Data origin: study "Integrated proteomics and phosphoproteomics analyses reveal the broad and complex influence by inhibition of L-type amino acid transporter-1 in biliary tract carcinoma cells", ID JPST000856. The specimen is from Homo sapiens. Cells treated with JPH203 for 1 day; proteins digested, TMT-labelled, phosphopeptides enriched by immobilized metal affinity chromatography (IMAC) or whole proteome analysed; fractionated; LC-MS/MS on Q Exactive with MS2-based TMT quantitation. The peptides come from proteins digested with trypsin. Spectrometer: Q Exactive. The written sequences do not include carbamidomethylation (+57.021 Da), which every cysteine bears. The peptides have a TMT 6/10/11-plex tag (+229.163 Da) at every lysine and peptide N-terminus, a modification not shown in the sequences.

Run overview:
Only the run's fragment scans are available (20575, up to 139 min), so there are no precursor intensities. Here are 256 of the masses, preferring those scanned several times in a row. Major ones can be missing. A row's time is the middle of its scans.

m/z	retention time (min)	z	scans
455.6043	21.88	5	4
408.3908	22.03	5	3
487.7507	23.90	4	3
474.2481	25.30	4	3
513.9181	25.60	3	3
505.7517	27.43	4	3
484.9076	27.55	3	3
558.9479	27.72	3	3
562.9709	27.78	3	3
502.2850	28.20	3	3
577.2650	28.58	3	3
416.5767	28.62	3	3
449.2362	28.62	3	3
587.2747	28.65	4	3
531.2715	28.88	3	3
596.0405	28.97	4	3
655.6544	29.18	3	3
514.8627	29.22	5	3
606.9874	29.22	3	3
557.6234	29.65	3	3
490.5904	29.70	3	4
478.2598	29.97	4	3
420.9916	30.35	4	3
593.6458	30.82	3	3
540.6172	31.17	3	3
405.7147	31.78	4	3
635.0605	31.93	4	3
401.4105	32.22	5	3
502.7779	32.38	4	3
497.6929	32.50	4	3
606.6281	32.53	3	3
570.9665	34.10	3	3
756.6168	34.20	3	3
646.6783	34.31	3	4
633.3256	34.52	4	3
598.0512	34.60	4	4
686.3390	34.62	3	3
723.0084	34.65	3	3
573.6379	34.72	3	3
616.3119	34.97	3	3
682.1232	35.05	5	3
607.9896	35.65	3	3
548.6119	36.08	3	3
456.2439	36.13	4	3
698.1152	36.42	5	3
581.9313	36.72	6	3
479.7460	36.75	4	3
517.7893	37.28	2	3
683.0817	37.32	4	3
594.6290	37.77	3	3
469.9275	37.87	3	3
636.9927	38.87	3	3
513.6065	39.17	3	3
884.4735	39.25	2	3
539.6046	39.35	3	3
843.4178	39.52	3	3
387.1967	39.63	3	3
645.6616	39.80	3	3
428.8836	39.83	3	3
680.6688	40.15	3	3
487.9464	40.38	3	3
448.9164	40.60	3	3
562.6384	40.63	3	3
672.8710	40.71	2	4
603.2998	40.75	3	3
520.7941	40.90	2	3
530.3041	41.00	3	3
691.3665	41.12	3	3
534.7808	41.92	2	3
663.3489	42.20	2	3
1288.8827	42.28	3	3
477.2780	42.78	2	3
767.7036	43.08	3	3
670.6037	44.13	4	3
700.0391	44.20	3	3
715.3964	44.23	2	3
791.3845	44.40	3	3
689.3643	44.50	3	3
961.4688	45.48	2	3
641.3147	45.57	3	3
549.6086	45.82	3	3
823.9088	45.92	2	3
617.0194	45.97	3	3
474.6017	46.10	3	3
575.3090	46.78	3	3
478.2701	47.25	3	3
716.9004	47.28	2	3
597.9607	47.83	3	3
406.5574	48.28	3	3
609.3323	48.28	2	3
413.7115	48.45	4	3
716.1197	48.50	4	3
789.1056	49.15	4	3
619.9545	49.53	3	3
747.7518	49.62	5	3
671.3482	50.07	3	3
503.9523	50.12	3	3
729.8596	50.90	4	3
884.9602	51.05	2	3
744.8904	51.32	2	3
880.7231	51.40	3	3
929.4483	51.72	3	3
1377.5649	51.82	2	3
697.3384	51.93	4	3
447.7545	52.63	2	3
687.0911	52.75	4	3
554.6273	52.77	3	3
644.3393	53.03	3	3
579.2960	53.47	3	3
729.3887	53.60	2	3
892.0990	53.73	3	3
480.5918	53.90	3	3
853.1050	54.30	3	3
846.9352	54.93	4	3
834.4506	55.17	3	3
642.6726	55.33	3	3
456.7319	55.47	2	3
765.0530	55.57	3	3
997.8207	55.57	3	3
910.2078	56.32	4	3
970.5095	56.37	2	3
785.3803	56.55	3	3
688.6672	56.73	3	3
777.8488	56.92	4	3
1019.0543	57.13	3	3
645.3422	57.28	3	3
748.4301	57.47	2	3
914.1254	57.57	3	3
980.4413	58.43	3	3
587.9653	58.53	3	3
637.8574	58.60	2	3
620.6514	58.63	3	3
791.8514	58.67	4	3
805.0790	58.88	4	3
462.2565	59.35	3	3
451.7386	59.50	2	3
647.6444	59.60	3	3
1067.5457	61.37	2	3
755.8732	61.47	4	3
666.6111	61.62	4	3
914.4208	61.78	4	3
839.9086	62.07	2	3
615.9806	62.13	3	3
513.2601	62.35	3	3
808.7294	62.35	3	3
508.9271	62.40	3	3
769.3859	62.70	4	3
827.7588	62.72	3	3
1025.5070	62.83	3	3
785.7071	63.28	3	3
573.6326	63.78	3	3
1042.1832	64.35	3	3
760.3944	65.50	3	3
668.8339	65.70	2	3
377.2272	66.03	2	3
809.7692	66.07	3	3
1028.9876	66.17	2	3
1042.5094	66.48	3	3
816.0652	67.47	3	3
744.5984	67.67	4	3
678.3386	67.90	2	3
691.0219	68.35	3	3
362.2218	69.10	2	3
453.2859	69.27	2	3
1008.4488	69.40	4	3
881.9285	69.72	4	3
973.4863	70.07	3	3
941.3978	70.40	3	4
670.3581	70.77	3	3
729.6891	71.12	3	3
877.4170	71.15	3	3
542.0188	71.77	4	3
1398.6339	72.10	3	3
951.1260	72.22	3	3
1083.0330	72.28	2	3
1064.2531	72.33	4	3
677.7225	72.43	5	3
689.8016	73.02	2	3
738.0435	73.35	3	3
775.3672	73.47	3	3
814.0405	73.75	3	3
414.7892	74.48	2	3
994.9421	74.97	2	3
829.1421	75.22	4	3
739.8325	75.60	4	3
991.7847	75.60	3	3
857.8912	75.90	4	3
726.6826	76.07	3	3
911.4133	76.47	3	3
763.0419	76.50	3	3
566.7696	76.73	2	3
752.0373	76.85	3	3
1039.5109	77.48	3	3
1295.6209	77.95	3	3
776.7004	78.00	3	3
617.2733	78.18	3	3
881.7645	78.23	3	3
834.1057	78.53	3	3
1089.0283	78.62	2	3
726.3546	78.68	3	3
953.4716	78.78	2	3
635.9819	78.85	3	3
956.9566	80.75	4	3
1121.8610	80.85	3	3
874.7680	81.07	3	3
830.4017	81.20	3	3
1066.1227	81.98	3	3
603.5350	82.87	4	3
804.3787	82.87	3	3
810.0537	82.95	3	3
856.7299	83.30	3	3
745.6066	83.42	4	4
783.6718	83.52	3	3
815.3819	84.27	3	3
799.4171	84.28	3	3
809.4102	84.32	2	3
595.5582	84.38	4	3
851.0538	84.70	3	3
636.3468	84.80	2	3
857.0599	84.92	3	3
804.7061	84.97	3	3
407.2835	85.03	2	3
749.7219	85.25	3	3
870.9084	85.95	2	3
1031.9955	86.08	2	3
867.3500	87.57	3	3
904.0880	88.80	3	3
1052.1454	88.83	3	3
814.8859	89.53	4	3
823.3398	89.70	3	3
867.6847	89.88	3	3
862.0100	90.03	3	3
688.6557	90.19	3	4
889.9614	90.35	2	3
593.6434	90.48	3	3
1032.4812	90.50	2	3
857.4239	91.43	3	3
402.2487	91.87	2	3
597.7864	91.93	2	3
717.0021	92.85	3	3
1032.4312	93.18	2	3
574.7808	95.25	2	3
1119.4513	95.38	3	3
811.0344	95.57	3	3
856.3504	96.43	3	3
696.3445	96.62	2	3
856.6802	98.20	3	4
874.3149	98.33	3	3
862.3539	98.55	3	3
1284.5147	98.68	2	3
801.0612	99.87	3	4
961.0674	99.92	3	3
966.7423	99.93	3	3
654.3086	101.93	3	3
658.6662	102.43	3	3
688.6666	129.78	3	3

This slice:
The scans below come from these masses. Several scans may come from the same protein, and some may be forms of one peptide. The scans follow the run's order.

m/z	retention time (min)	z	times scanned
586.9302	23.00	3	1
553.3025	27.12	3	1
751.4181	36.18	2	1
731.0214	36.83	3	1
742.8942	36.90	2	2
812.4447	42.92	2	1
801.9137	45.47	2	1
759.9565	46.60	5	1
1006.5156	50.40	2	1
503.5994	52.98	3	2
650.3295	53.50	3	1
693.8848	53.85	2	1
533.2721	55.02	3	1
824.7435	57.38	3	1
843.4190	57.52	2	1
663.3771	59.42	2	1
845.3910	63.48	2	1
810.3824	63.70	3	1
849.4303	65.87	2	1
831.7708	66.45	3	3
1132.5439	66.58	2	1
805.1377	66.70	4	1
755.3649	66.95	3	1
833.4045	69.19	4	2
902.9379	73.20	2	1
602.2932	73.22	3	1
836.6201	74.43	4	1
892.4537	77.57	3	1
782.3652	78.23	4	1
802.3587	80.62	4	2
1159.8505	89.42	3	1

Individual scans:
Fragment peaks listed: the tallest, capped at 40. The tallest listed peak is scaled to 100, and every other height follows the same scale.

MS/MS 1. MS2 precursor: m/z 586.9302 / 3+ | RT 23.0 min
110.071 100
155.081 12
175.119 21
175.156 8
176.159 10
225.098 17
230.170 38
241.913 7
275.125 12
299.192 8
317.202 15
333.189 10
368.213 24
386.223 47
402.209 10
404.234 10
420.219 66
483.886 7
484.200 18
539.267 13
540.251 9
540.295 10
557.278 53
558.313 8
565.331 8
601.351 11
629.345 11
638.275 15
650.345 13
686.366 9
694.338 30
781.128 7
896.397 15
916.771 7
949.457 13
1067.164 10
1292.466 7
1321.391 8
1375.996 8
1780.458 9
Peak assignments:
* 175.119 = y1
* 333.189 = y3
* 420.219 = y4
* 557.278 = y5
* 694.338 = y6
* 317.202 = b1
* 404.234 = b2
* 558.313 = b4
* 629.345 = b5
* 686.366 = b6
* 402.209 = y4-H2O
* 539.267 = y5-H2O
* 540.251 = y5-NH3
* 386.223 = b2-H2O
* 540.295 = b4-H2O
* 601.351 = a5
* 155.081 = internal PG
* 225.098 = internal HS
* 275.125 = internal HH
* 110.071 = H immonium
* 230.170 = cleaved tag
Match: SSPGAGPS(+79.97)DHHSASR [weak, 60%]; alternatively SS(+79.97)PGAGPSDHHSASR [weak, 40%]
Protein: Lysine-specific demethylase 2A (KDM2A, Q9Y2K7)

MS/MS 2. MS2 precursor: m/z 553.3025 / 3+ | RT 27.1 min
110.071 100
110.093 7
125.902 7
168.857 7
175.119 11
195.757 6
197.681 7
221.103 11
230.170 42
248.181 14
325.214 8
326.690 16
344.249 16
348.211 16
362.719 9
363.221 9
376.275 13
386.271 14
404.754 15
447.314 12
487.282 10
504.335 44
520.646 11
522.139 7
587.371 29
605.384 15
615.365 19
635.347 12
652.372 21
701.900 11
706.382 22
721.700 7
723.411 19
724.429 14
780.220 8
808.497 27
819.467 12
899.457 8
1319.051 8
Peak assignments:
* 376.275 = y1
* 447.314 = y2
* 504.335 = y3
* 386.271 = b1
* 652.372 = b3
* 326.690 = b3^2
* 723.411 = b4
* 487.282 = b6^2
* 587.371 = y4-H3PO4
* 724.429 = y5-H3PO4
* 362.719 = y5-H3PO4^2
* 635.347 = b3-NH3
* 706.382 = b4-NH3
* 819.467 = b5-NH3
* 520.646 = prec-H3PO4^3
* 110.071 = H immonium
* 230.170 = cleaved tag
Match: RHEAIHT(+79.97)GAK [very strong, 99%]
Protein: Myc-associated zinc finger protein (MAZ, P56270)

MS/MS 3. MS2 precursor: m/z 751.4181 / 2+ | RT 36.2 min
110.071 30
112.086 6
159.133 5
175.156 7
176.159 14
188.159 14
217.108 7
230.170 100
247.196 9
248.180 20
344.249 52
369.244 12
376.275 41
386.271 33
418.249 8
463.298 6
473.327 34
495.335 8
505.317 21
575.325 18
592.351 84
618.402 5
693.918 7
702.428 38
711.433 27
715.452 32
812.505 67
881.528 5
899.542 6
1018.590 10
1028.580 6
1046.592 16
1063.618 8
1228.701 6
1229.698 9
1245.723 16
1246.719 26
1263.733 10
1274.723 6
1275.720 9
Peak assignments:
* 376.275 = y1
* 505.317 = y2
* 618.402 = y3
* 715.452 = y4
* 812.505 = y5
* 386.271 = b1
* 881.528 = y6-H3PO4
* 1018.590 = y7-H3PO4
* 592.351 = b3-H3PO4
* 899.542 = b6-H3PO4
* 1028.580 = b7-H3PO4
* 495.335 = a2
* 702.428 = prec-H3PO4^2
* 110.071 = H immonium
* 112.086 = R-NH3 immonium
* 230.170 = cleaved tag
Match: RHS(+79.97)PPIEK [very strong, 99%]
Protein: mRNA-decapping enzyme 1B (DCP1B, Q8IZD4)

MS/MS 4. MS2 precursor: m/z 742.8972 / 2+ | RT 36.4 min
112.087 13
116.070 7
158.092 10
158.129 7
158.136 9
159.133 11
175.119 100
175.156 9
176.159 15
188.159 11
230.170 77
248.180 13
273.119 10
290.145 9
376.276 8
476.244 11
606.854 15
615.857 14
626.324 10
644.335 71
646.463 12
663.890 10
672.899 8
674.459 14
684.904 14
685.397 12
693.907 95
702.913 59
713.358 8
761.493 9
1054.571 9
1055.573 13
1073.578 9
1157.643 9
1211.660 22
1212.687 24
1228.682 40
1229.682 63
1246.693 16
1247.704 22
Peak assignments:
* 175.119 = y1
* 290.145 = y2
* 476.244 = y4
* 644.335 = y6
* 674.459 = b2
* 158.092 = y1-NH3
* 273.119 = y2-NH3
* 626.324 = y6-H2O
* 713.358 = y7-H3PO4
* 1212.687 = b8-H3PO4
* 606.854 = b8-H3PO4^2
* 646.463 = a2
* 693.907 = prec-H3PO4^2
* 112.087 = R-NH3 immonium
* 230.170 = cleaved tag
Match: SKS(+79.97)PASVDR [strong, 95%]
Protein: Serine/arginine-rich splicing factor 5 (SRSF5, Q13243)

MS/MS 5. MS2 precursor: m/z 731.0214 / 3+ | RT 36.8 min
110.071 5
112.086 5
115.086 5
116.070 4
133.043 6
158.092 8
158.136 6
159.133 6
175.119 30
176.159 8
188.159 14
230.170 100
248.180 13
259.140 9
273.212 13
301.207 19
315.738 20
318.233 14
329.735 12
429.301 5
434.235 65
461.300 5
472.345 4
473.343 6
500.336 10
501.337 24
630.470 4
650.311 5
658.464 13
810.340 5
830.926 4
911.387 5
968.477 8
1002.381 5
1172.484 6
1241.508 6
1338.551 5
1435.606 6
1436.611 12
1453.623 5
Peak assignments:
* 175.119 = y1
* 434.235 = y4
* 650.311 = y6
* 810.340 = y7
* 911.387 = y8
* 1172.484 = y11
* 301.207 = b1
* 658.464 = b2
* 329.735 = b2^2
* 158.092 = y1-NH3
* 259.140 = y2-NH3
* 1241.508 = y12-H3PO4
* 1338.551 = y13-H3PO4
* 1435.606 = y14-H3PO4
* 461.300 = b5-H3PO4^2
* 273.212 = a1
* 630.470 = a2
* 112.086 = R-NH3 immonium
* 133.043 = C(cam) immonium
* 230.170 = cleaved tag
Match: AKPPS(+79.97)SSSTCTDSATR [strong, 95%]
Protein: Dysbindin (DTNBP1, Q96EV8)

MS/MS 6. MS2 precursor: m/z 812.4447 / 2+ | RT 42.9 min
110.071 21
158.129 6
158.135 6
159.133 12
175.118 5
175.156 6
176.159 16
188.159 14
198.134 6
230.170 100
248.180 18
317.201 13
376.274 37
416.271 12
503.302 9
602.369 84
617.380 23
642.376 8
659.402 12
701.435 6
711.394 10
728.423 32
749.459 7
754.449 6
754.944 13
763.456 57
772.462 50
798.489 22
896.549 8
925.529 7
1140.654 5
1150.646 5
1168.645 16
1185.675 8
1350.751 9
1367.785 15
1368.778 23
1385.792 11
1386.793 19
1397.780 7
Peak assignments:
* 376.274 = y1
* 602.369 = y3
* 701.435 = y4
* 798.489 = y5
* 317.201 = b1
* 416.271 = b2
* 503.302 = b3
* 659.402 = b4
* 642.376 = b4-NH3
* 728.423 = b5-H3PO4
* 1150.646 = b9-H3PO4
* 763.456 = prec-H3PO4^2
* 230.170 = cleaved tag
Match: SVSRS(+79.97)PVPEK [very strong, 99%]
Protein: Serine/arginine-rich splicing factor 5 (SRSF5, Q13243)

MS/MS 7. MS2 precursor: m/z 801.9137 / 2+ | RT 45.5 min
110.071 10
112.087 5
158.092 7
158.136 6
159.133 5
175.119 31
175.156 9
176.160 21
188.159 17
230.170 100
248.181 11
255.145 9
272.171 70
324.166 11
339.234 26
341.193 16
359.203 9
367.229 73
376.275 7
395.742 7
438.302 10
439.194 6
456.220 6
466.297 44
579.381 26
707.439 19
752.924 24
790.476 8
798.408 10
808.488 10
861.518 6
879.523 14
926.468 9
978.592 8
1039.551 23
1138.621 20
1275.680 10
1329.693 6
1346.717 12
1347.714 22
Peak assignments:
* 175.119 = y1
* 272.171 = y2
* 367.229 = b1
* 466.297 = b2
* 579.381 = b3
* 707.439 = b4
* 808.488 = b5
* 879.523 = b6
* 978.592 = b7
* 158.092 = y1-NH3
* 255.145 = y2-NH3
* 341.193 = y3-H3PO4
* 456.220 = y4-H3PO4
* 798.408 = y8-H3PO4
* 926.468 = y9-H3PO4
* 1039.551 = y10-H3PO4
* 1138.621 = y11-H3PO4
* 790.476 = b5-H2O
* 861.518 = b6-H2O
* 339.234 = a1
* 438.302 = a2
* 752.924 = prec-H3PO4^2
* 110.071 = H immonium
* 112.087 = R-NH3 immonium
* 230.170 = cleaved tag
Match: HVLQTAVADS(+79.97)PR [very strong, 99%]
Protein: Treslin (TICRR, Q7Z2Z1)

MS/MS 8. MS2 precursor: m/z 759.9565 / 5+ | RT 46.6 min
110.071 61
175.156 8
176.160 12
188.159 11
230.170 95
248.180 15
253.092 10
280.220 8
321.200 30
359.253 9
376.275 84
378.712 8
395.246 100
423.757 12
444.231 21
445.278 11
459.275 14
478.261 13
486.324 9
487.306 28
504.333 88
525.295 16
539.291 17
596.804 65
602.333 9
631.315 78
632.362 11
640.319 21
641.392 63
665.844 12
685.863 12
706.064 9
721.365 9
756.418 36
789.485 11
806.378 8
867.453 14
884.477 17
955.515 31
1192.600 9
Peak assignments:
* 376.275 = y1
* 504.333 = y2
* 641.392 = y3
* 321.200 = y3^2
* 756.418 = y4
* 378.712 = y4^2
* 884.477 = y5
* 955.515 = y6
* 478.261 = y6^2
* 685.863 = y10^2
* 789.485 = b3
* 395.246 = b3^2
* 423.757 = b4^2
* 459.275 = b5^2
* 539.291 = b6^2
* 1192.600 = b7
* 596.804 = b7^2
* 486.324 = y2-H2O
* 487.306 = y2-NH3
* 867.453 = y5-NH3
* 631.315 = b8-H3PO4^2
* 253.092 = internal DH
* 602.333 = internal DKE
* 110.071 = H immonium
* 230.170 = cleaved tag
Match: KSDGACDS(+79.97)PSS(+79.97)DKENSSQIAQDHQK [very weak, 35%]; alternatively KSDGACDS(+79.97)PS(+79.97)SDKENSSQIAQDHQK [very weak, 20%]; alternatively KSDGACDS(+79.97)PSSDKENSS(+79.97)QIAQDHQK [very weak, 10%]; alternatively KSDGACDS(+79.97)PSSDKENS(+79.97)SQIAQDHQK [very weak, 10%]
Protein: Tyrosine-protein kinase BAZ1B (BAZ1B, Q9UIG0), if the peptide is right

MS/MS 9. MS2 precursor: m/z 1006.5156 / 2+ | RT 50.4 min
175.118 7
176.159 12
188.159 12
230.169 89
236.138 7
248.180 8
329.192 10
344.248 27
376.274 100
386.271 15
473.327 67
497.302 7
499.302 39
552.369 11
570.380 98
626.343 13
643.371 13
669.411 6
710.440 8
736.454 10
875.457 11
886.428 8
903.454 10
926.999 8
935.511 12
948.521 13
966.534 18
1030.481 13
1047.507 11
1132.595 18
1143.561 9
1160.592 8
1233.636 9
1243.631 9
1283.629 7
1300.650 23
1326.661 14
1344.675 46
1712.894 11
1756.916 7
Peak assignments:
* 376.274 = y1
* 473.327 = y2
* 570.380 = y3
* 386.271 = b1
* 643.371 = b3
* 903.454 = b5
* 1047.507 = b7
* 1160.592 = b8
* 552.369 = y3-H2O
* 497.302 = b2-NH3
* 626.343 = b3-NH3
* 886.428 = b5-NH3
* 1030.481 = b7-NH3
* 1143.561 = b8-NH3
* 1243.631 = b9-H2O
* 1344.675 = b10-H3PO4
* 875.457 = a5
* 1132.595 = a8
* 230.169 = cleaved tag
Match: RQEMESGITT(+79.97)PPK [strong, 85%]; alternatively RQEMESGIT(+79.97)TPPK [very weak, 15%]
Protein: Neurofibromin (NF1, P21359)

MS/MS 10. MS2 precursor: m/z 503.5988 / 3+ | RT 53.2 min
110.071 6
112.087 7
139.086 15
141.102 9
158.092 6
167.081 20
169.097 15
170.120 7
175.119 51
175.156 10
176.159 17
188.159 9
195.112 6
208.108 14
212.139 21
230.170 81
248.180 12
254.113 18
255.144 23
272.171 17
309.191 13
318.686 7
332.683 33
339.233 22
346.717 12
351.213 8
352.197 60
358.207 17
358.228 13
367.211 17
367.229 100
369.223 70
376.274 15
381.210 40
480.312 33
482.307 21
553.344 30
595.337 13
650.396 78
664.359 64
Peak assignments:
* 175.119 = y1
* 272.171 = y2
* 369.223 = y3
* 482.307 = y4
* 553.344 = y5
* 650.396 = y6
* 367.229 = b1
* 480.312 = b2
* 595.337 = b3
* 158.092 = y1-NH3
* 255.144 = y2-NH3
* 351.213 = y3-H2O
* 352.197 = y3-NH3
* 664.359 = b4-H3PO4
* 332.683 = b4-H3PO4^2
* 381.210 = b5-H3PO4^2
* 339.233 = a1
* 141.102 = internal PA-CO
* 169.097 = internal PA
* 195.112 = internal PP
* 110.071 = H immonium
* 112.087 = R-NH3 immonium
* 230.170 = cleaved tag
Match: HLDS(+79.97)PPAIPPR [very strong, 99%]
Protein: Son of sevenless homolog 1 (SOS1, Q07889)

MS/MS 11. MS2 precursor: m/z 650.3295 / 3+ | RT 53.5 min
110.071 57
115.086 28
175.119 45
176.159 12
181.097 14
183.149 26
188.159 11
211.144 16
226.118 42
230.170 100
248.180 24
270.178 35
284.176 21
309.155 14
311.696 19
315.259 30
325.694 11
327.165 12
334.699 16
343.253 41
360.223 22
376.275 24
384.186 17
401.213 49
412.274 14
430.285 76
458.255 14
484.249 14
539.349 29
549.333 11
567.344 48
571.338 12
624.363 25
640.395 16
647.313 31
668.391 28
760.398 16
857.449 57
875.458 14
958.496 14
Peak assignments:
* 175.119 = y1
* 401.213 = y3
* 343.253 = b1
* 430.285 = b2
* 567.344 = b3
* 284.176 = b3^2
* 668.391 = b4
* 334.699 = b4^2
* 384.186 = y3-NH3
* 484.249 = y4-H3PO4
* 647.313 = y5-H3PO4
* 760.398 = y6-H3PO4
* 857.449 = y7-H3PO4
* 958.496 = y8-H3PO4
* 412.274 = b2-H2O
* 549.333 = b3-H2O
* 325.694 = b4-H2O^2
* 315.259 = a1
* 539.349 = a3
* 640.395 = a4
* 183.149 = internal PL-CO
* 211.144 = internal PL
* 226.118 = internal PQ
* 309.155 = internal TPQ-H2O
* 327.165 = internal TPQ
* 110.071 = H immonium
* 230.170 = cleaved tag
Match: ISHTPQTPLYT(+79.97)PER [very strong, 99%]
Protein: Treslin (TICRR, Q7Z2Z1)

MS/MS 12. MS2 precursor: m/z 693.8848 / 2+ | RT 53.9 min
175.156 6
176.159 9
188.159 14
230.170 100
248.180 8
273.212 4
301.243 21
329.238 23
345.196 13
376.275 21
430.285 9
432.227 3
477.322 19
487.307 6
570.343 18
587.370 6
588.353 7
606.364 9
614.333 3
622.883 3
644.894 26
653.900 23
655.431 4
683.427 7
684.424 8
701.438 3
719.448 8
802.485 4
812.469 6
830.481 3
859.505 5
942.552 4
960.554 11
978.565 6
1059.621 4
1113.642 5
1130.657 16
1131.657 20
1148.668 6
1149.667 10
Peak assignments:
* 376.275 = y1
* 477.322 = y2
* 606.364 = y3
* 719.448 = y4
* 329.238 = b1
* 430.285 = b2
* 487.307 = b3
* 588.353 = y3-H2O
* 701.438 = y4-H2O
* 802.485 = y5-H3PO4
* 859.505 = y6-H3PO4
* 960.554 = y7-H3PO4
* 570.343 = b4-H3PO4
* 683.427 = b5-H3PO4
* 812.469 = b6-H3PO4
* 301.243 = a1
* 644.894 = prec-H3PO4^2
* 230.170 = cleaved tag
Match: VTGT(+79.97)LETK [very strong, 99%]
Protein: Non-selective voltage-gated ion channel VDAC2 (VDAC2, P45880)

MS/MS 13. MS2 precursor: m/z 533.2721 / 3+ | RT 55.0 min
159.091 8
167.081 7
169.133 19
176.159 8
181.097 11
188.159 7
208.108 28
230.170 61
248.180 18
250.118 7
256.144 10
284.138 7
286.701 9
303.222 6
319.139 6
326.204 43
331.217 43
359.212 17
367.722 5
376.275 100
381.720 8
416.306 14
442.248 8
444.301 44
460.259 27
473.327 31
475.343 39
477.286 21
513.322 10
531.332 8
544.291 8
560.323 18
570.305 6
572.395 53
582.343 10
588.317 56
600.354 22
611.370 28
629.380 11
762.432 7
Peak assignments:
* 376.275 = y1
* 473.327 = y2
* 359.212 = b1
* 460.259 = b2
* 588.317 = b3
* 629.380 = y4-H3PO4
* 442.248 = b2-H2O
* 570.305 = b3-H2O
* 331.217 = a1
* 560.323 = a3
* 159.091 = W immonium
* 230.170 = cleaved tag
Match: ETQPWSS(+79.97)PK [moderate, 75%]; alternatively ETQPWS(+79.97)SPK [very weak, 20%]
Protein: Neurofibromin (NF1, P21359)

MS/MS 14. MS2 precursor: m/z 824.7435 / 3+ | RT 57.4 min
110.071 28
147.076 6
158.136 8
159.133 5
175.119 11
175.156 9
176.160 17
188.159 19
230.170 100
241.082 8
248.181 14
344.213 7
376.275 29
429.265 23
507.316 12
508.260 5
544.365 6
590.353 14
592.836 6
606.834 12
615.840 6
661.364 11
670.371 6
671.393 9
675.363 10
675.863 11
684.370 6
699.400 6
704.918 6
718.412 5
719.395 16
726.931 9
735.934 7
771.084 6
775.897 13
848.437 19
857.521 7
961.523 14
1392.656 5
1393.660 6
Peak assignments:
* 376.275 = y1
* 507.316 = y2
* 344.213 = b1
* 590.353 = y3-CH4SO
* 719.395 = y4-CH4SO
* 848.437 = y5-CH4SO
* 961.523 = y6-CH4SO
* 857.521 = b4-H3PO4
* 429.265 = b4-H3PO4^2
* 606.834 = b7-H3PO4^2
* 675.363 = b8-H3PO4^2
* 110.071 = H immonium
* 230.170 = cleaved tag
* 675.863 = b8-H3PO4^2 M+1
Match: NSKS(+79.97)PEEHLEEM(+15.99)MK [moderate, 75%]; alternatively NS(+79.97)KSPEEHLEEM(+15.99)MK [very weak, 10%]
Protein: Tyrosine-protein kinase BAZ1B (BAZ1B, Q9UIG0)

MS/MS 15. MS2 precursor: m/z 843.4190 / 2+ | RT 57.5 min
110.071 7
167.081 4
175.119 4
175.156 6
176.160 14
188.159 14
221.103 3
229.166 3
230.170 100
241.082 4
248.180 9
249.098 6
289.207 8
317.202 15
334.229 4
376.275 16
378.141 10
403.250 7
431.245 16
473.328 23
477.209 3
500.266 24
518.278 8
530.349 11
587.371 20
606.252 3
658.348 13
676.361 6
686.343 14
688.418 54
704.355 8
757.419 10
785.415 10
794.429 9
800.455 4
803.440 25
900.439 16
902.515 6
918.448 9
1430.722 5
Peak assignments:
* 376.275 = y1
* 473.328 = y2
* 530.349 = y3
* 587.371 = y4
* 317.202 = b1
* 431.245 = b2
* 518.278 = b3
* 704.355 = b4
* 918.448 = b6
* 500.266 = b3-H2O
* 686.343 = b4-H2O
* 785.415 = b5-H2O
* 900.439 = b6-H2O
* 289.207 = a1
* 403.250 = a2
* 676.361 = a4
* 794.429 = prec-H3PO4^2
* 230.170 = cleaved tag
Match: SNSWVN(+0.98)T(+79.97)GGPK [moderate, 80%]; alternatively SNS(+79.97)WVNTGGPK with an M+1 precursor [very weak, 5%]
Protein: Dedicator of cytokinesis protein 7 (DOCK7, Q96N67)

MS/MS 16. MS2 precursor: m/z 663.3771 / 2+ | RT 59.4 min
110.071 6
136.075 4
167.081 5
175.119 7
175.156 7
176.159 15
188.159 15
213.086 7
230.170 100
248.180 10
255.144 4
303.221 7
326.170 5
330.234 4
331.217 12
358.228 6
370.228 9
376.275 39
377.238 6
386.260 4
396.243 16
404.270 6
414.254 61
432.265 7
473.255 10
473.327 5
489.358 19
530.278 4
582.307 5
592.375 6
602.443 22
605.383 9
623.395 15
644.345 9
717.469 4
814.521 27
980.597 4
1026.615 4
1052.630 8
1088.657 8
Peak assignments:
* 376.275 = y1
* 489.358 = y2
* 602.443 = y3
* 717.469 = y4
* 814.521 = y5
* 331.217 = b1
* 414.254 = b2-H3PO4
* 303.221 = a1
* 326.170 = internal PDI
* 230.170 = cleaved tag
Match: TT(+79.97)PDIIK [moderate, 65%]; alternatively TT(+79.97)PDLIK [very weak, 35%]
Protein: Treslin (TICRR, Q7Z2Z1) (or a close relative)

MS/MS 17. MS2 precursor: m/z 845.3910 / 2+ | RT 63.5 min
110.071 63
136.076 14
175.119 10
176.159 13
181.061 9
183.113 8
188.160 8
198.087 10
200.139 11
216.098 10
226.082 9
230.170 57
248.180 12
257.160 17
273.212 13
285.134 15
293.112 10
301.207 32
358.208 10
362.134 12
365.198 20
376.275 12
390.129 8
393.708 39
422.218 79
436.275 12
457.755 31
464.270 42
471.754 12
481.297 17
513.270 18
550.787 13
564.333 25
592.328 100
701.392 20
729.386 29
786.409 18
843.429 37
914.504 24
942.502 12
Peak assignments:
* 301.207 = b1
* 464.270 = b2
* 592.328 = b3
* 729.386 = b4
* 786.409 = b5
* 843.429 = b6
* 422.218 = b6^2
* 942.502 = b7
* 471.754 = b7^2
* 550.787 = b9^2
* 513.270 = b8-H2O^2
* 273.212 = a1
* 436.275 = a2
* 564.333 = a3
* 701.392 = a4
* 914.504 = a7
* 198.087 = internal SQ-H2O
* 216.098 = internal SQ
* 110.071 = H immonium
* 136.076 = Y immonium
* 230.170 = cleaved tag
Match: AYQHGGVTGLSQY(+79.97) [weak, 60%]; alternatively AYQHGGVTGLS(+79.97)QY [very weak, 25%]
Protein: Regulator of nonsense transcripts 1 (UPF1, Q92900)

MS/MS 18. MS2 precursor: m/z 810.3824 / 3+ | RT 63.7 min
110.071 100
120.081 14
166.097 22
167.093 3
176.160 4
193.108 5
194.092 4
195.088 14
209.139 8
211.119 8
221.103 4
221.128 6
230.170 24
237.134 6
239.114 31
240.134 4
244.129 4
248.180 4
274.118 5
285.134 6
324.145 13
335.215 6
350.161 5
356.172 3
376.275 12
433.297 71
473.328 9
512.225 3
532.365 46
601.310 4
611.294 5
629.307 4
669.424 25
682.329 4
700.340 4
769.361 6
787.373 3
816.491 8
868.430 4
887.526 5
Peak assignments: none
Match: none found

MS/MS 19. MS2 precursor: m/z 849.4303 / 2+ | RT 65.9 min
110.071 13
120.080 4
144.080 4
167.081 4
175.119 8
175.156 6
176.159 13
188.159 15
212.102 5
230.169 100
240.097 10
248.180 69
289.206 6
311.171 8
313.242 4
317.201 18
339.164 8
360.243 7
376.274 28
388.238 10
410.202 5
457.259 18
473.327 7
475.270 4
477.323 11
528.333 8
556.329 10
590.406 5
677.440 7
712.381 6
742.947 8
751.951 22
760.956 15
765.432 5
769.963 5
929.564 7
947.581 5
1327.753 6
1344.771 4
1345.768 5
Peak assignments:
* 376.274 = y1
* 477.323 = y2
* 590.406 = y3
* 677.440 = y4
* 317.201 = b1
* 388.238 = b2
* 475.270 = b3
* 457.259 = b3-H2O
* 556.329 = b4-H2O
* 289.206 = a1
* 360.243 = a2
* 230.169 = cleaved tag
Match: SASVS(+79.97)S(+79.97)ISLTK [weak, 60%]; alternatively SAS(+79.97)VS(+79.97)SISLTK [very weak, 20%]; alternatively SAS(+79.97)VSS(+79.97)ISLTK [very weak, 15%]
Protein: Son of sevenless homolog 1 (SOS1, Q07889)

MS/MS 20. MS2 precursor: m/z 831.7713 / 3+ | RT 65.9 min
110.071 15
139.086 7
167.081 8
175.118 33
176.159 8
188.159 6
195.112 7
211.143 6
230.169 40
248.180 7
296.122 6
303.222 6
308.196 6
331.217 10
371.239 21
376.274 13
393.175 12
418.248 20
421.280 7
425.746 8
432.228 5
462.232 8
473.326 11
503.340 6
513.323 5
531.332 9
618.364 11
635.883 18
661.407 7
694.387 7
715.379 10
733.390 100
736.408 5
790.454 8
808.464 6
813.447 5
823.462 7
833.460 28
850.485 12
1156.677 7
Peak assignments:
* 175.118 = y1
* 371.239 = y3
* 850.485 = y7
* 425.746 = y7^2
* 635.883 = y11^2
* 331.217 = b1
* 418.248 = b2
* 531.332 = b3
* 618.364 = b4
* 733.390 = b5
* 736.408 = y6-NH3
* 833.460 = y7-NH3
* 1156.677 = y10-NH3
* 513.323 = b3-H2O
* 715.379 = b5-H2O
* 303.222 = a1
* 503.340 = a3
* 195.112 = internal PP
* 211.143 = internal PL
* 308.196 = internal PPL
* 421.280 = internal PPLL
* 230.169 = cleaved tag
Match: TSISDPPES(+79.97)PPLLPPREPVR [strong, 90%]
Protein: Son of sevenless homolog 1 (SOS1, Q07889)

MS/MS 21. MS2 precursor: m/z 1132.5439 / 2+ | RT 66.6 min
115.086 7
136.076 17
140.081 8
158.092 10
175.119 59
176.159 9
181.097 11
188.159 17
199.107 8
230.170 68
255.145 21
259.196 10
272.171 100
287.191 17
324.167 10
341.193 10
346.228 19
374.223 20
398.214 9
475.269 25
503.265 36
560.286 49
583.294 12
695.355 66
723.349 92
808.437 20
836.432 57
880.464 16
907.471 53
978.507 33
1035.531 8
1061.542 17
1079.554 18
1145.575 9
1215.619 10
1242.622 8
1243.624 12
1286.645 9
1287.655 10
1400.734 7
Peak assignments:
* 175.119 = y1
* 272.171 = y2
* 287.191 = b1
* 374.223 = b2
* 503.265 = b3
* 560.286 = b4
* 723.349 = b5
* 836.432 = b6
* 907.471 = b7
* 978.507 = b8
* 1079.554 = b9
* 1242.622 = b10
* 158.092 = y1-NH3
* 255.145 = y2-NH3
* 341.193 = y3-H3PO4
* 1061.542 = b9-H2O
* 259.196 = a1
* 346.228 = a2
* 475.269 = a3
* 695.355 = a5
* 808.437 = a6
* 181.097 = internal PT-H2O
* 199.107 = internal PT
* 136.076 = Y immonium
* 230.170 = cleaved tag
* 1243.624 = b10 M+1
Match: GSEGYLAATYPTVGQTS(+79.97)PR [strong, 95%]
Protein: Neurofibromin (NF1, P21359)

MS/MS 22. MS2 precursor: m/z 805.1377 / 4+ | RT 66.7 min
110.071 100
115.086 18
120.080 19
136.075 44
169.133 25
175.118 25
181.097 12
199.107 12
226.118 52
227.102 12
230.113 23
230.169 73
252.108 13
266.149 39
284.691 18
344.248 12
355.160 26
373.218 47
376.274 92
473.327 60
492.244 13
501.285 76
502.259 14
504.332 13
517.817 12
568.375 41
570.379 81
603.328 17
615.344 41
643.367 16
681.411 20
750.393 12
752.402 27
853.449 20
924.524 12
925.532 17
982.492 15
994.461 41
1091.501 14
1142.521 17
Peak assignments:
* 175.118 = y1
* 373.218 = y3
* 502.259 = y4
* 615.344 = y5
* 752.402 = y6
* 853.449 = y7
* 982.492 = y8
* 1142.521 = y9
* 568.375 = b3-H3PO4
* 284.691 = b3-H3PO4^2
* 517.817 = b7-H3PO4^2
* 643.367 = b9-H3PO4^2
* 110.071 = H immonium
* 136.075 = Y immonium
* 230.169 = cleaved tag
Match: RLS(+79.97)PQLQHNITEDAYCETHLEPTR [strong, 90%]
Protein: Probable E3 ubiquitin-protein ligase TRIML2 (TRIML2, Q8N7C3)

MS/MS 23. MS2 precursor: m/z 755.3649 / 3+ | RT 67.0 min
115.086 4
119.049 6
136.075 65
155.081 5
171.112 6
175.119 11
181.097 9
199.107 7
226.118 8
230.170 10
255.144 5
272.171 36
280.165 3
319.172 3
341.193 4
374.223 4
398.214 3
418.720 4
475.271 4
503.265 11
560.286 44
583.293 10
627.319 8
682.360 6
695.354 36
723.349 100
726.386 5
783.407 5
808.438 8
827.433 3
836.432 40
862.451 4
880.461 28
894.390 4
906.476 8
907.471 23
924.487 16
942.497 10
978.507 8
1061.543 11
Same neutral mass as scan 21, at another charge and at about the same time. Shared peaks include that scan's b3, b4, b5, b6, b7, b8, y1 and y2.
Peak assignments:
* 175.119 = y1
* 272.171 = y2
* 374.223 = b2
* 503.265 = b3
* 560.286 = b4
* 723.349 = b5
* 836.432 = b6
* 907.471 = b7
* 978.507 = b8
* 255.144 = y2-NH3
* 341.193 = y3-H3PO4
* 627.319 = y6-H3PO4
* 726.386 = y7-H3PO4
* 827.433 = y8-H3PO4
* 924.487 = y9-H3PO4
* 1061.543 = b9-H2O
* 475.271 = a3
* 695.354 = a5
* 808.438 = a6
* 171.112 = internal PT-CO
* 181.097 = internal PT-H2O
* 199.107 = internal PT
* 136.075 = Y immonium
* 230.170 = cleaved tag
Match: GSEGYLAATYPTVGQTS(+79.97)PR [strong, 95%]
Protein: Neurofibromin (NF1, P21359)

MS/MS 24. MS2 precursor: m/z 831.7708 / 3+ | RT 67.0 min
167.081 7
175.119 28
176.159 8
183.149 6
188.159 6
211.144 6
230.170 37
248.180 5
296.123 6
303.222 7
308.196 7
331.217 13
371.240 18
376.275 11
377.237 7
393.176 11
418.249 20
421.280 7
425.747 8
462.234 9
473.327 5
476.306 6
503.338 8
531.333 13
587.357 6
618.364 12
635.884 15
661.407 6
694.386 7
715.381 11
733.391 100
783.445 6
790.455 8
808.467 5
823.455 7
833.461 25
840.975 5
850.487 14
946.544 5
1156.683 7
The same precursor as scan 20. The peaks in common include that scan's b3, b4, b5, y1, y3, y7, y7^2 and y11^2.
Peak assignments:
* 175.119 = y1
* 371.240 = y3
* 850.487 = y7
* 425.747 = y7^2
* 587.357 = y10^2
* 635.884 = y11^2
* 331.217 = b1
* 418.249 = b2
* 531.333 = b3
* 618.364 = b4
* 733.391 = b5
* 833.461 = y7-NH3
* 946.544 = y8-NH3
* 1156.683 = y10-NH3
* 783.445 = y14-H3PO4^2
* 715.381 = b5-H2O
* 303.222 = a1
* 503.338 = a3
* 183.149 = internal PL-CO
* 211.144 = internal PL
* 308.196 = internal PPL
* 421.280 = internal PPLL
* 230.170 = cleaved tag
Match: TSISDPPES(+79.97)PPLLPPREPVR [very strong, 99%]
Protein: Son of sevenless homolog 1 (SOS1, Q07889)

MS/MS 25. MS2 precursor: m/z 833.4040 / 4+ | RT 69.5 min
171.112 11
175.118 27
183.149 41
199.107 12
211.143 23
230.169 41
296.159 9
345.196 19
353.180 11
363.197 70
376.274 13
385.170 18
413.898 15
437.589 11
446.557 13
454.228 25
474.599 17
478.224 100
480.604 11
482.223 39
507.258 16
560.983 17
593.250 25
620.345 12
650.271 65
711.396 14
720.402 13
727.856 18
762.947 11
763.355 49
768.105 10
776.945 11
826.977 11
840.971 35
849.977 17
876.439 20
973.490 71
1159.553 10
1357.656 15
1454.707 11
Peak assignments: none
Match: no peptide assigned

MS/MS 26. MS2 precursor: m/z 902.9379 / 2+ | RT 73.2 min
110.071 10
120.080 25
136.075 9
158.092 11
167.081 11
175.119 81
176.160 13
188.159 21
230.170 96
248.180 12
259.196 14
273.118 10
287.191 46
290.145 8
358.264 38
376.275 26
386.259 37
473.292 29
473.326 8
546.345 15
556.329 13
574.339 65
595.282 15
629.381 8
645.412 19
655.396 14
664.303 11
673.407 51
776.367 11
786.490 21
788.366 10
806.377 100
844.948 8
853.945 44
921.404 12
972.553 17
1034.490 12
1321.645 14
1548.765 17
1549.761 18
Peak assignments:
* 175.119 = y1
* 290.145 = y2
* 595.282 = y5
* 287.191 = b1
* 386.259 = b2
* 473.292 = b3
* 574.339 = b4
* 673.407 = b5
* 786.490 = b6
* 972.553 = b8
* 158.092 = y1-NH3
* 273.118 = y2-NH3
* 664.303 = y6-H3PO4
* 806.377 = y8-H3PO4
* 921.404 = y9-H3PO4
* 1034.490 = y10-H3PO4
* 1321.645 = y13-H3PO4
* 556.329 = b4-H2O
* 655.396 = b5-H2O
* 259.196 = a1
* 358.264 = a2
* 546.345 = a4
* 645.412 = a5
* 853.945 = prec-H3PO4^2
* 120.080 = F immonium
* 230.170 = cleaved tag
Match: GVSTVIDAAS(+79.97)GTFDR [very strong, 98%]
Protein: BCAS3 microtubule associated cell migration factor (BCAS3, Q9H6U6)

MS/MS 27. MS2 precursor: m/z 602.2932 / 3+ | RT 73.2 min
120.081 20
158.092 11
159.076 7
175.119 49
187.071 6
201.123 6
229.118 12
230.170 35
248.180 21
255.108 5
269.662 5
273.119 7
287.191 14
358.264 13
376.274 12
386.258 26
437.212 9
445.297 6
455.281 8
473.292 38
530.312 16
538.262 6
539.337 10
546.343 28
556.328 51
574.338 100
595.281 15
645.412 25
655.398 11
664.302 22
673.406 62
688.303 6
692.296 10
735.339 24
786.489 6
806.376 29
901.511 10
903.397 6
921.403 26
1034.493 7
The same neutral mass as scan 26, in a different charge state and at about the same time. Shared peaks include scan 26's b1, b2, b3, b4, b5, b6, y1 and y5.
Peak assignments:
* 175.119 = y1
* 437.212 = y3
* 538.262 = y4
* 595.281 = y5
* 287.191 = b1
* 386.258 = b2
* 473.292 = b3
* 574.338 = b4
* 673.406 = b5
* 786.489 = b6
* 901.511 = b7
* 158.092 = y1-NH3
* 273.119 = y2-NH3
* 664.302 = y6-H3PO4
* 735.339 = y7-H3PO4
* 806.376 = y8-H3PO4
* 921.403 = y9-H3PO4
* 1034.493 = y10-H3PO4
* 455.281 = b3-H2O
* 556.328 = b4-H2O
* 655.398 = b5-H2O
* 358.264 = a2
* 445.297 = a3
* 546.343 = a4
* 645.412 = a5
* 159.076 = internal GT
* 187.071 = internal DA
* 201.123 = internal TV
* 229.118 = internal ID
* 120.081 = F immonium
* 230.170 = cleaved tag
Match: GVSTVIDAAS(+79.97)GTFDR [very strong, 99%]
Protein: BCAS3 microtubule associated cell migration factor (BCAS3, Q9H6U6)

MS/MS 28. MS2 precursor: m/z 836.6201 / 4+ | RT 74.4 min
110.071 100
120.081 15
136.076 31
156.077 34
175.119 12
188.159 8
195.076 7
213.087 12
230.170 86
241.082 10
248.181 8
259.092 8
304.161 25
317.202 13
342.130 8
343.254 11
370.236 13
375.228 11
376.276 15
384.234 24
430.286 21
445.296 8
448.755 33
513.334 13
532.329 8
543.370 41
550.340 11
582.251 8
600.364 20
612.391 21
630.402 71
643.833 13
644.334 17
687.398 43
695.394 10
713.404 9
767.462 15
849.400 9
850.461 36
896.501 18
Peak assignments:
* 156.077 = y1
* 513.334 = y2
* 600.364 = y3
* 687.398 = y4
* 850.461 = y5
* 317.202 = b1
* 430.286 = b2
* 543.370 = b3
* 630.402 = b4
* 767.462 = b5
* 384.234 = b5^2
* 896.501 = b6
* 448.755 = b6^2
* 643.833 = b9^2
* 612.391 = b4-H2O
* 375.228 = b5-H2O^2
* 241.082 = internal EE-H2O
* 259.092 = internal EE
* 445.296 = internal SK
* 532.329 = internal SSK
* 695.394 = internal YSSK
* 110.071 = H immonium
* 120.081 = F immonium
* 136.076 = Y immonium
* 230.170 = cleaved tag
* 644.334 = b9^2 M+1
Match: SLLSHEFQDET(+79.97)DTEEET(+79.97)LYSSKH [very weak, 35%]; alternatively SLLSHEFQDETDT(+79.97)EEET(+79.97)LYSSKH [very weak, 35%]; alternatively SLLSHEFQDET(+79.97)DT(+79.97)EEETLYSSKH [very weak, 30%]
Protein: Carboxypeptidase D (CPD, O75976)

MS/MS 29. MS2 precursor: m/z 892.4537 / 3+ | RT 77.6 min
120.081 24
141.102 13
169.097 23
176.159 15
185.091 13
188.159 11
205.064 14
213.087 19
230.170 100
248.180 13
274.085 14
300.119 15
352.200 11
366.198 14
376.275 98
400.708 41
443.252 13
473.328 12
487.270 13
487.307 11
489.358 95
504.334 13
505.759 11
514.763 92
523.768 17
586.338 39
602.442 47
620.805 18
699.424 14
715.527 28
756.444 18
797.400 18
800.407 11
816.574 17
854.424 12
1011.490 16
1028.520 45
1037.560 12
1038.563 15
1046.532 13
Peak assignments:
* 376.275 = y1
* 489.358 = y2
* 602.442 = y3
* 715.527 = y4
* 816.574 = y5
* 366.198 = b4^2
* 800.407 = b5-H3PO4
* 400.708 = b5-H3PO4^2
* 1028.520 = b7-H3PO4
* 514.763 = b7-H3PO4^2
* 620.805 = b9-H3PO4^2
* 185.091 = internal DP-CO
* 213.087 = internal DP
* 300.119 = internal PDS
* 230.170 = cleaved tag
Match: ERSES(+79.97)LDPDSSMDTTLILK [strong, 85%]
Protein: Centrosomal protein of 170 kDa (CEP170, Q5SW79)

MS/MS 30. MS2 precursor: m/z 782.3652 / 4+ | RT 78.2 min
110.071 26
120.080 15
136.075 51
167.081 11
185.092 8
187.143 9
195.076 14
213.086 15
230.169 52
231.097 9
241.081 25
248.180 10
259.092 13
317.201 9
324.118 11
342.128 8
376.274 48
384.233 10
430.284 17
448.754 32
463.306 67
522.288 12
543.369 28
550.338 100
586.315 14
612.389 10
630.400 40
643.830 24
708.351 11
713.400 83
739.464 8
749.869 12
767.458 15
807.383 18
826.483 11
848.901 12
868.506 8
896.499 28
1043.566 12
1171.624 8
Peak assignments:
* 376.274 = y1
* 463.306 = y2
* 550.338 = y3
* 713.400 = y4
* 826.483 = y5
* 317.201 = b1
* 430.284 = b2
* 543.369 = b3
* 630.400 = b4
* 767.458 = b5
* 384.233 = b5^2
* 896.499 = b6
* 448.754 = b6^2
* 1043.566 = b7
* 522.288 = b7^2
* 1171.624 = b8
* 586.315 = b8^2
* 643.830 = b9^2
* 708.351 = b10^2
* 612.389 = b4-H2O
* 749.869 = b11-H2O^2
* 807.383 = b12-H2O^2
* 739.464 = a5
* 868.506 = a6
* 213.086 = internal ET-H2O
* 231.097 = internal ET
* 241.081 = internal EE-H2O
* 259.092 = internal EE
* 110.071 = H immonium
* 120.080 = F immonium
* 136.075 = Y immonium
* 230.169 = cleaved tag
Match: SLLSHEFQDETDT(+79.97)EEETLYSSK [weak, 40%]; alternatively SLLSHEFQDET(+79.97)DTEEETLYSSK [very weak, 30%]; alternatively SLLSHEFQDETDTEEET(+79.97)LYSSK [very weak, 30%]
Protein: Carboxypeptidase D (CPD, O75976)

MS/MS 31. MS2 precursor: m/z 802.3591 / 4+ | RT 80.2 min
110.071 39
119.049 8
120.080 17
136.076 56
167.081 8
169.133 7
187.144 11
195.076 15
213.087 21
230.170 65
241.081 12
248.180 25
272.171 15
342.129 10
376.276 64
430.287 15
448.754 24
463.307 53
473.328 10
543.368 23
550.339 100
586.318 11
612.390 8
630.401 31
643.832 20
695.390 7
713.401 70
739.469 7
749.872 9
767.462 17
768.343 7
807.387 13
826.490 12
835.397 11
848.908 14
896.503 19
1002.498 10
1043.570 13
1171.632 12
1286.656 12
Peak assignments:
* 376.276 = y1
* 463.307 = y2
* 550.339 = y3
* 713.401 = y4
* 826.490 = y5
* 430.287 = b2
* 543.368 = b3
* 630.401 = b4
* 767.462 = b5
* 896.503 = b6
* 448.754 = b6^2
* 1043.570 = b7
* 1171.632 = b8
* 586.318 = b8^2
* 1286.656 = b9
* 643.832 = b9^2
* 695.390 = y4-H2O
* 612.390 = b4-H2O
* 749.872 = b11-H3PO4^2
* 807.387 = b12-H3PO4^2
* 739.469 = a5
* 110.071 = H immonium
* 120.080 = F immonium
* 136.076 = Y immonium
* 230.170 = cleaved tag
Match: SLLSHEFQDET(+79.97)DTEEET(+79.97)LYSSK [weak, 60%]; alternatively SLLSHEFQDET(+79.97)DT(+79.97)EEETLYSSK [weak, 40%]
Protein: Carboxypeptidase D (CPD, O75976)

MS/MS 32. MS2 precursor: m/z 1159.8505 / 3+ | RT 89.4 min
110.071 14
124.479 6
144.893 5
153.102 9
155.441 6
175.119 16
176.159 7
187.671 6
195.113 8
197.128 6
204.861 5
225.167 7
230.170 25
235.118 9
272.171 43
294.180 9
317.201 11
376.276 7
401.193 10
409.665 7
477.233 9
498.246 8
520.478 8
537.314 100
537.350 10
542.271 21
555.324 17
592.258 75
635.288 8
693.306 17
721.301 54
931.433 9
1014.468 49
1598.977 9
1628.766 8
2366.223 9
Peak assignments:
* 175.119 = y1
* 272.171 = y2
* 635.288 = y5
* 317.201 = b1
* 477.233 = b2
* 592.258 = b3
* 721.301 = b4
* 931.433 = b6
* 537.314 = y5-H3PO4
* 1014.468 = b7-H3PO4
* 693.306 = a4
* 195.113 = internal PP
* 197.128 = internal PV
* 235.118 = internal PH
* 110.071 = H immonium
* 230.170 = cleaved tag
Match: SCDEPLT(+79.97)PPPHS(+79.97)PTSMLQLIHDPVS(+79.97)PR [weak, 55%]; alternatively SCDEPLT(+79.97)PPPHSPTS(+79.97)MLQLIHDPVS(+79.97)PR [very weak, 15%]; alternatively SCDEPLT(+79.97)PPPHSPT(+79.97)SMLQLIHDPVS(+79.97)PR [very weak, 10%]
Protein: Lysine-specific demethylase 2A (KDM2A, Q9Y2K7)

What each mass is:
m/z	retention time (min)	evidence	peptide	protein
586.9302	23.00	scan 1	SSPGAGPS(+79.97)DHHSASR (site uncertain)	KDM2A
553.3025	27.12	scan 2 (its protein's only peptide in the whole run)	RHEAIHT(+79.97)GAK	MAZ (rests on one peptide)
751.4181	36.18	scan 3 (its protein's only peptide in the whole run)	RHS(+79.97)PPIEK	DCP1B (rests on one peptide)
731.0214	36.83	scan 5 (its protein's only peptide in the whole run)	AKPPS(+79.97)SSSTCTDSATR	DTNBP1 (rests on one peptide)
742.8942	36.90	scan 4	SKS(+79.97)PASVDR	SRSF5
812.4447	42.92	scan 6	SVSRS(+79.97)PVPEK	SRSF5
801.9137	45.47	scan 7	HVLQTAVADS(+79.97)PR	TICRR
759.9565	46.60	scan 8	KSDGACDS(+79.97)PSS(+79.97)DKENSSQIAQDHQK (only a guess)	BAZ1B, if the peptide is right
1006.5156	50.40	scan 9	RQEMESGITT(+79.97)PPK (site uncertain)	NF1
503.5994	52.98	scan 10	HLDS(+79.97)PPAIPPR	SOS1
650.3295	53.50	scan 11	ISHTPQTPLYT(+79.97)PER	TICRR
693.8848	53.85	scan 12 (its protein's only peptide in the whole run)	VTGT(+79.97)LETK	VDAC2 (rests on one peptide)
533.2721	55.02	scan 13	ETQPWSS(+79.97)PK (site uncertain)	NF1
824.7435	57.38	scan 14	NSKS(+79.97)PEEHLEEM(+15.99)MK (site uncertain)	BAZ1B
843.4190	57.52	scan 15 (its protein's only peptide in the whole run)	SNSWVN(+0.98)T(+79.97)GGPK (modification uncertain)	DOCK7 (rests on one peptide)
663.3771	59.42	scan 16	TT(+79.97)PDIIK (I or L uncertain)	TICRR (or a close relative)
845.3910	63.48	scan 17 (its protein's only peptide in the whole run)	AYQHGGVTGLSQY(+79.97) (site uncertain)	UPF1 (rests on one peptide)
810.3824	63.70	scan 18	unlabelled	-
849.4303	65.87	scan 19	SASVS(+79.97)S(+79.97)ISLTK (site uncertain)	SOS1
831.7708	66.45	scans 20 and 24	TSISDPPES(+79.97)PPLLPPREPVR	SOS1
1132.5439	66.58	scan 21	GSEGYLAATYPTVGQTS(+79.97)PR	NF1
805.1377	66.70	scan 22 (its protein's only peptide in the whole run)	RLS(+79.97)PQLQHNITEDAYCETHLEPTR	TRIML2 (rests on one peptide)
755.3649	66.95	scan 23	GSEGYLAATYPTVGQTS(+79.97)PR	NF1
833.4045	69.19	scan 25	unlabelled	-
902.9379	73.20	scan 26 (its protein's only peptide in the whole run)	GVSTVIDAAS(+79.97)GTFDR	BCAS3 (rests on one peptide)
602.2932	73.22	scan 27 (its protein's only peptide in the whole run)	GVSTVIDAAS(+79.97)GTFDR	BCAS3 (rests on one peptide)
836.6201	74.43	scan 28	SLLSHEFQDET(+79.97)DTEEET(+79.97)LYSSKH (site uncertain)	CPD
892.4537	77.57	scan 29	ERSES(+79.97)LDPDSSMDTTLILK	CEP170
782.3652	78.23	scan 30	SLLSHEFQDETDT(+79.97)EEETLYSSK (site uncertain)	CPD
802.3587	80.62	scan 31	SLLSHEFQDET(+79.97)DTEEET(+79.97)LYSSK (site uncertain)	CPD
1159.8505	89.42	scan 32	SCDEPLT(+79.97)PPPHS(+79.97)PTSMLQLIHDPVS(+79.97)PR (site uncertain)	KDM2A

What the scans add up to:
- Scans 1 and 32: 2 peptides of Lysine-specific demethylase 2A (KDM2A, Q9Y2K7). These scans cover residues 707-733 and 739-753 of its 1162 residues.
- Scans 4 and 6: 2 peptides of Serine/arginine-rich splicing factor 5 (SRSF5, Q13243). These scans cover residues 229-238 and 248-256 of its 272 residues.
- Scans 7, 11 and 16: 3 peptides of Treslin (TICRR, Q7Z2Z1). These scans cover residues 432-443, 1124-1137 and 1677-1683 of its 1910 residues. 1 of the peptides could also come from a close relative.
- Scans 9, 13, 21 and 23: 3 peptides of Neurofibromin (NF1, P21359). These scans cover residues 2490-2517 and 2556-2568 of its 2839 residues.
- Scans 10, 19, 20 and 24: 3 peptides of Son of sevenless homolog 1 (SOS1, Q07889). These scans cover residues 1132-1142, 1175-1185 and 1202-1221 of its 1333 residues.
- Scans 28, 30 and 31: 2 peptides of Carboxypeptidase D (CPD, O75976). These scans cover residues 1358-1380 of its 1380 residues.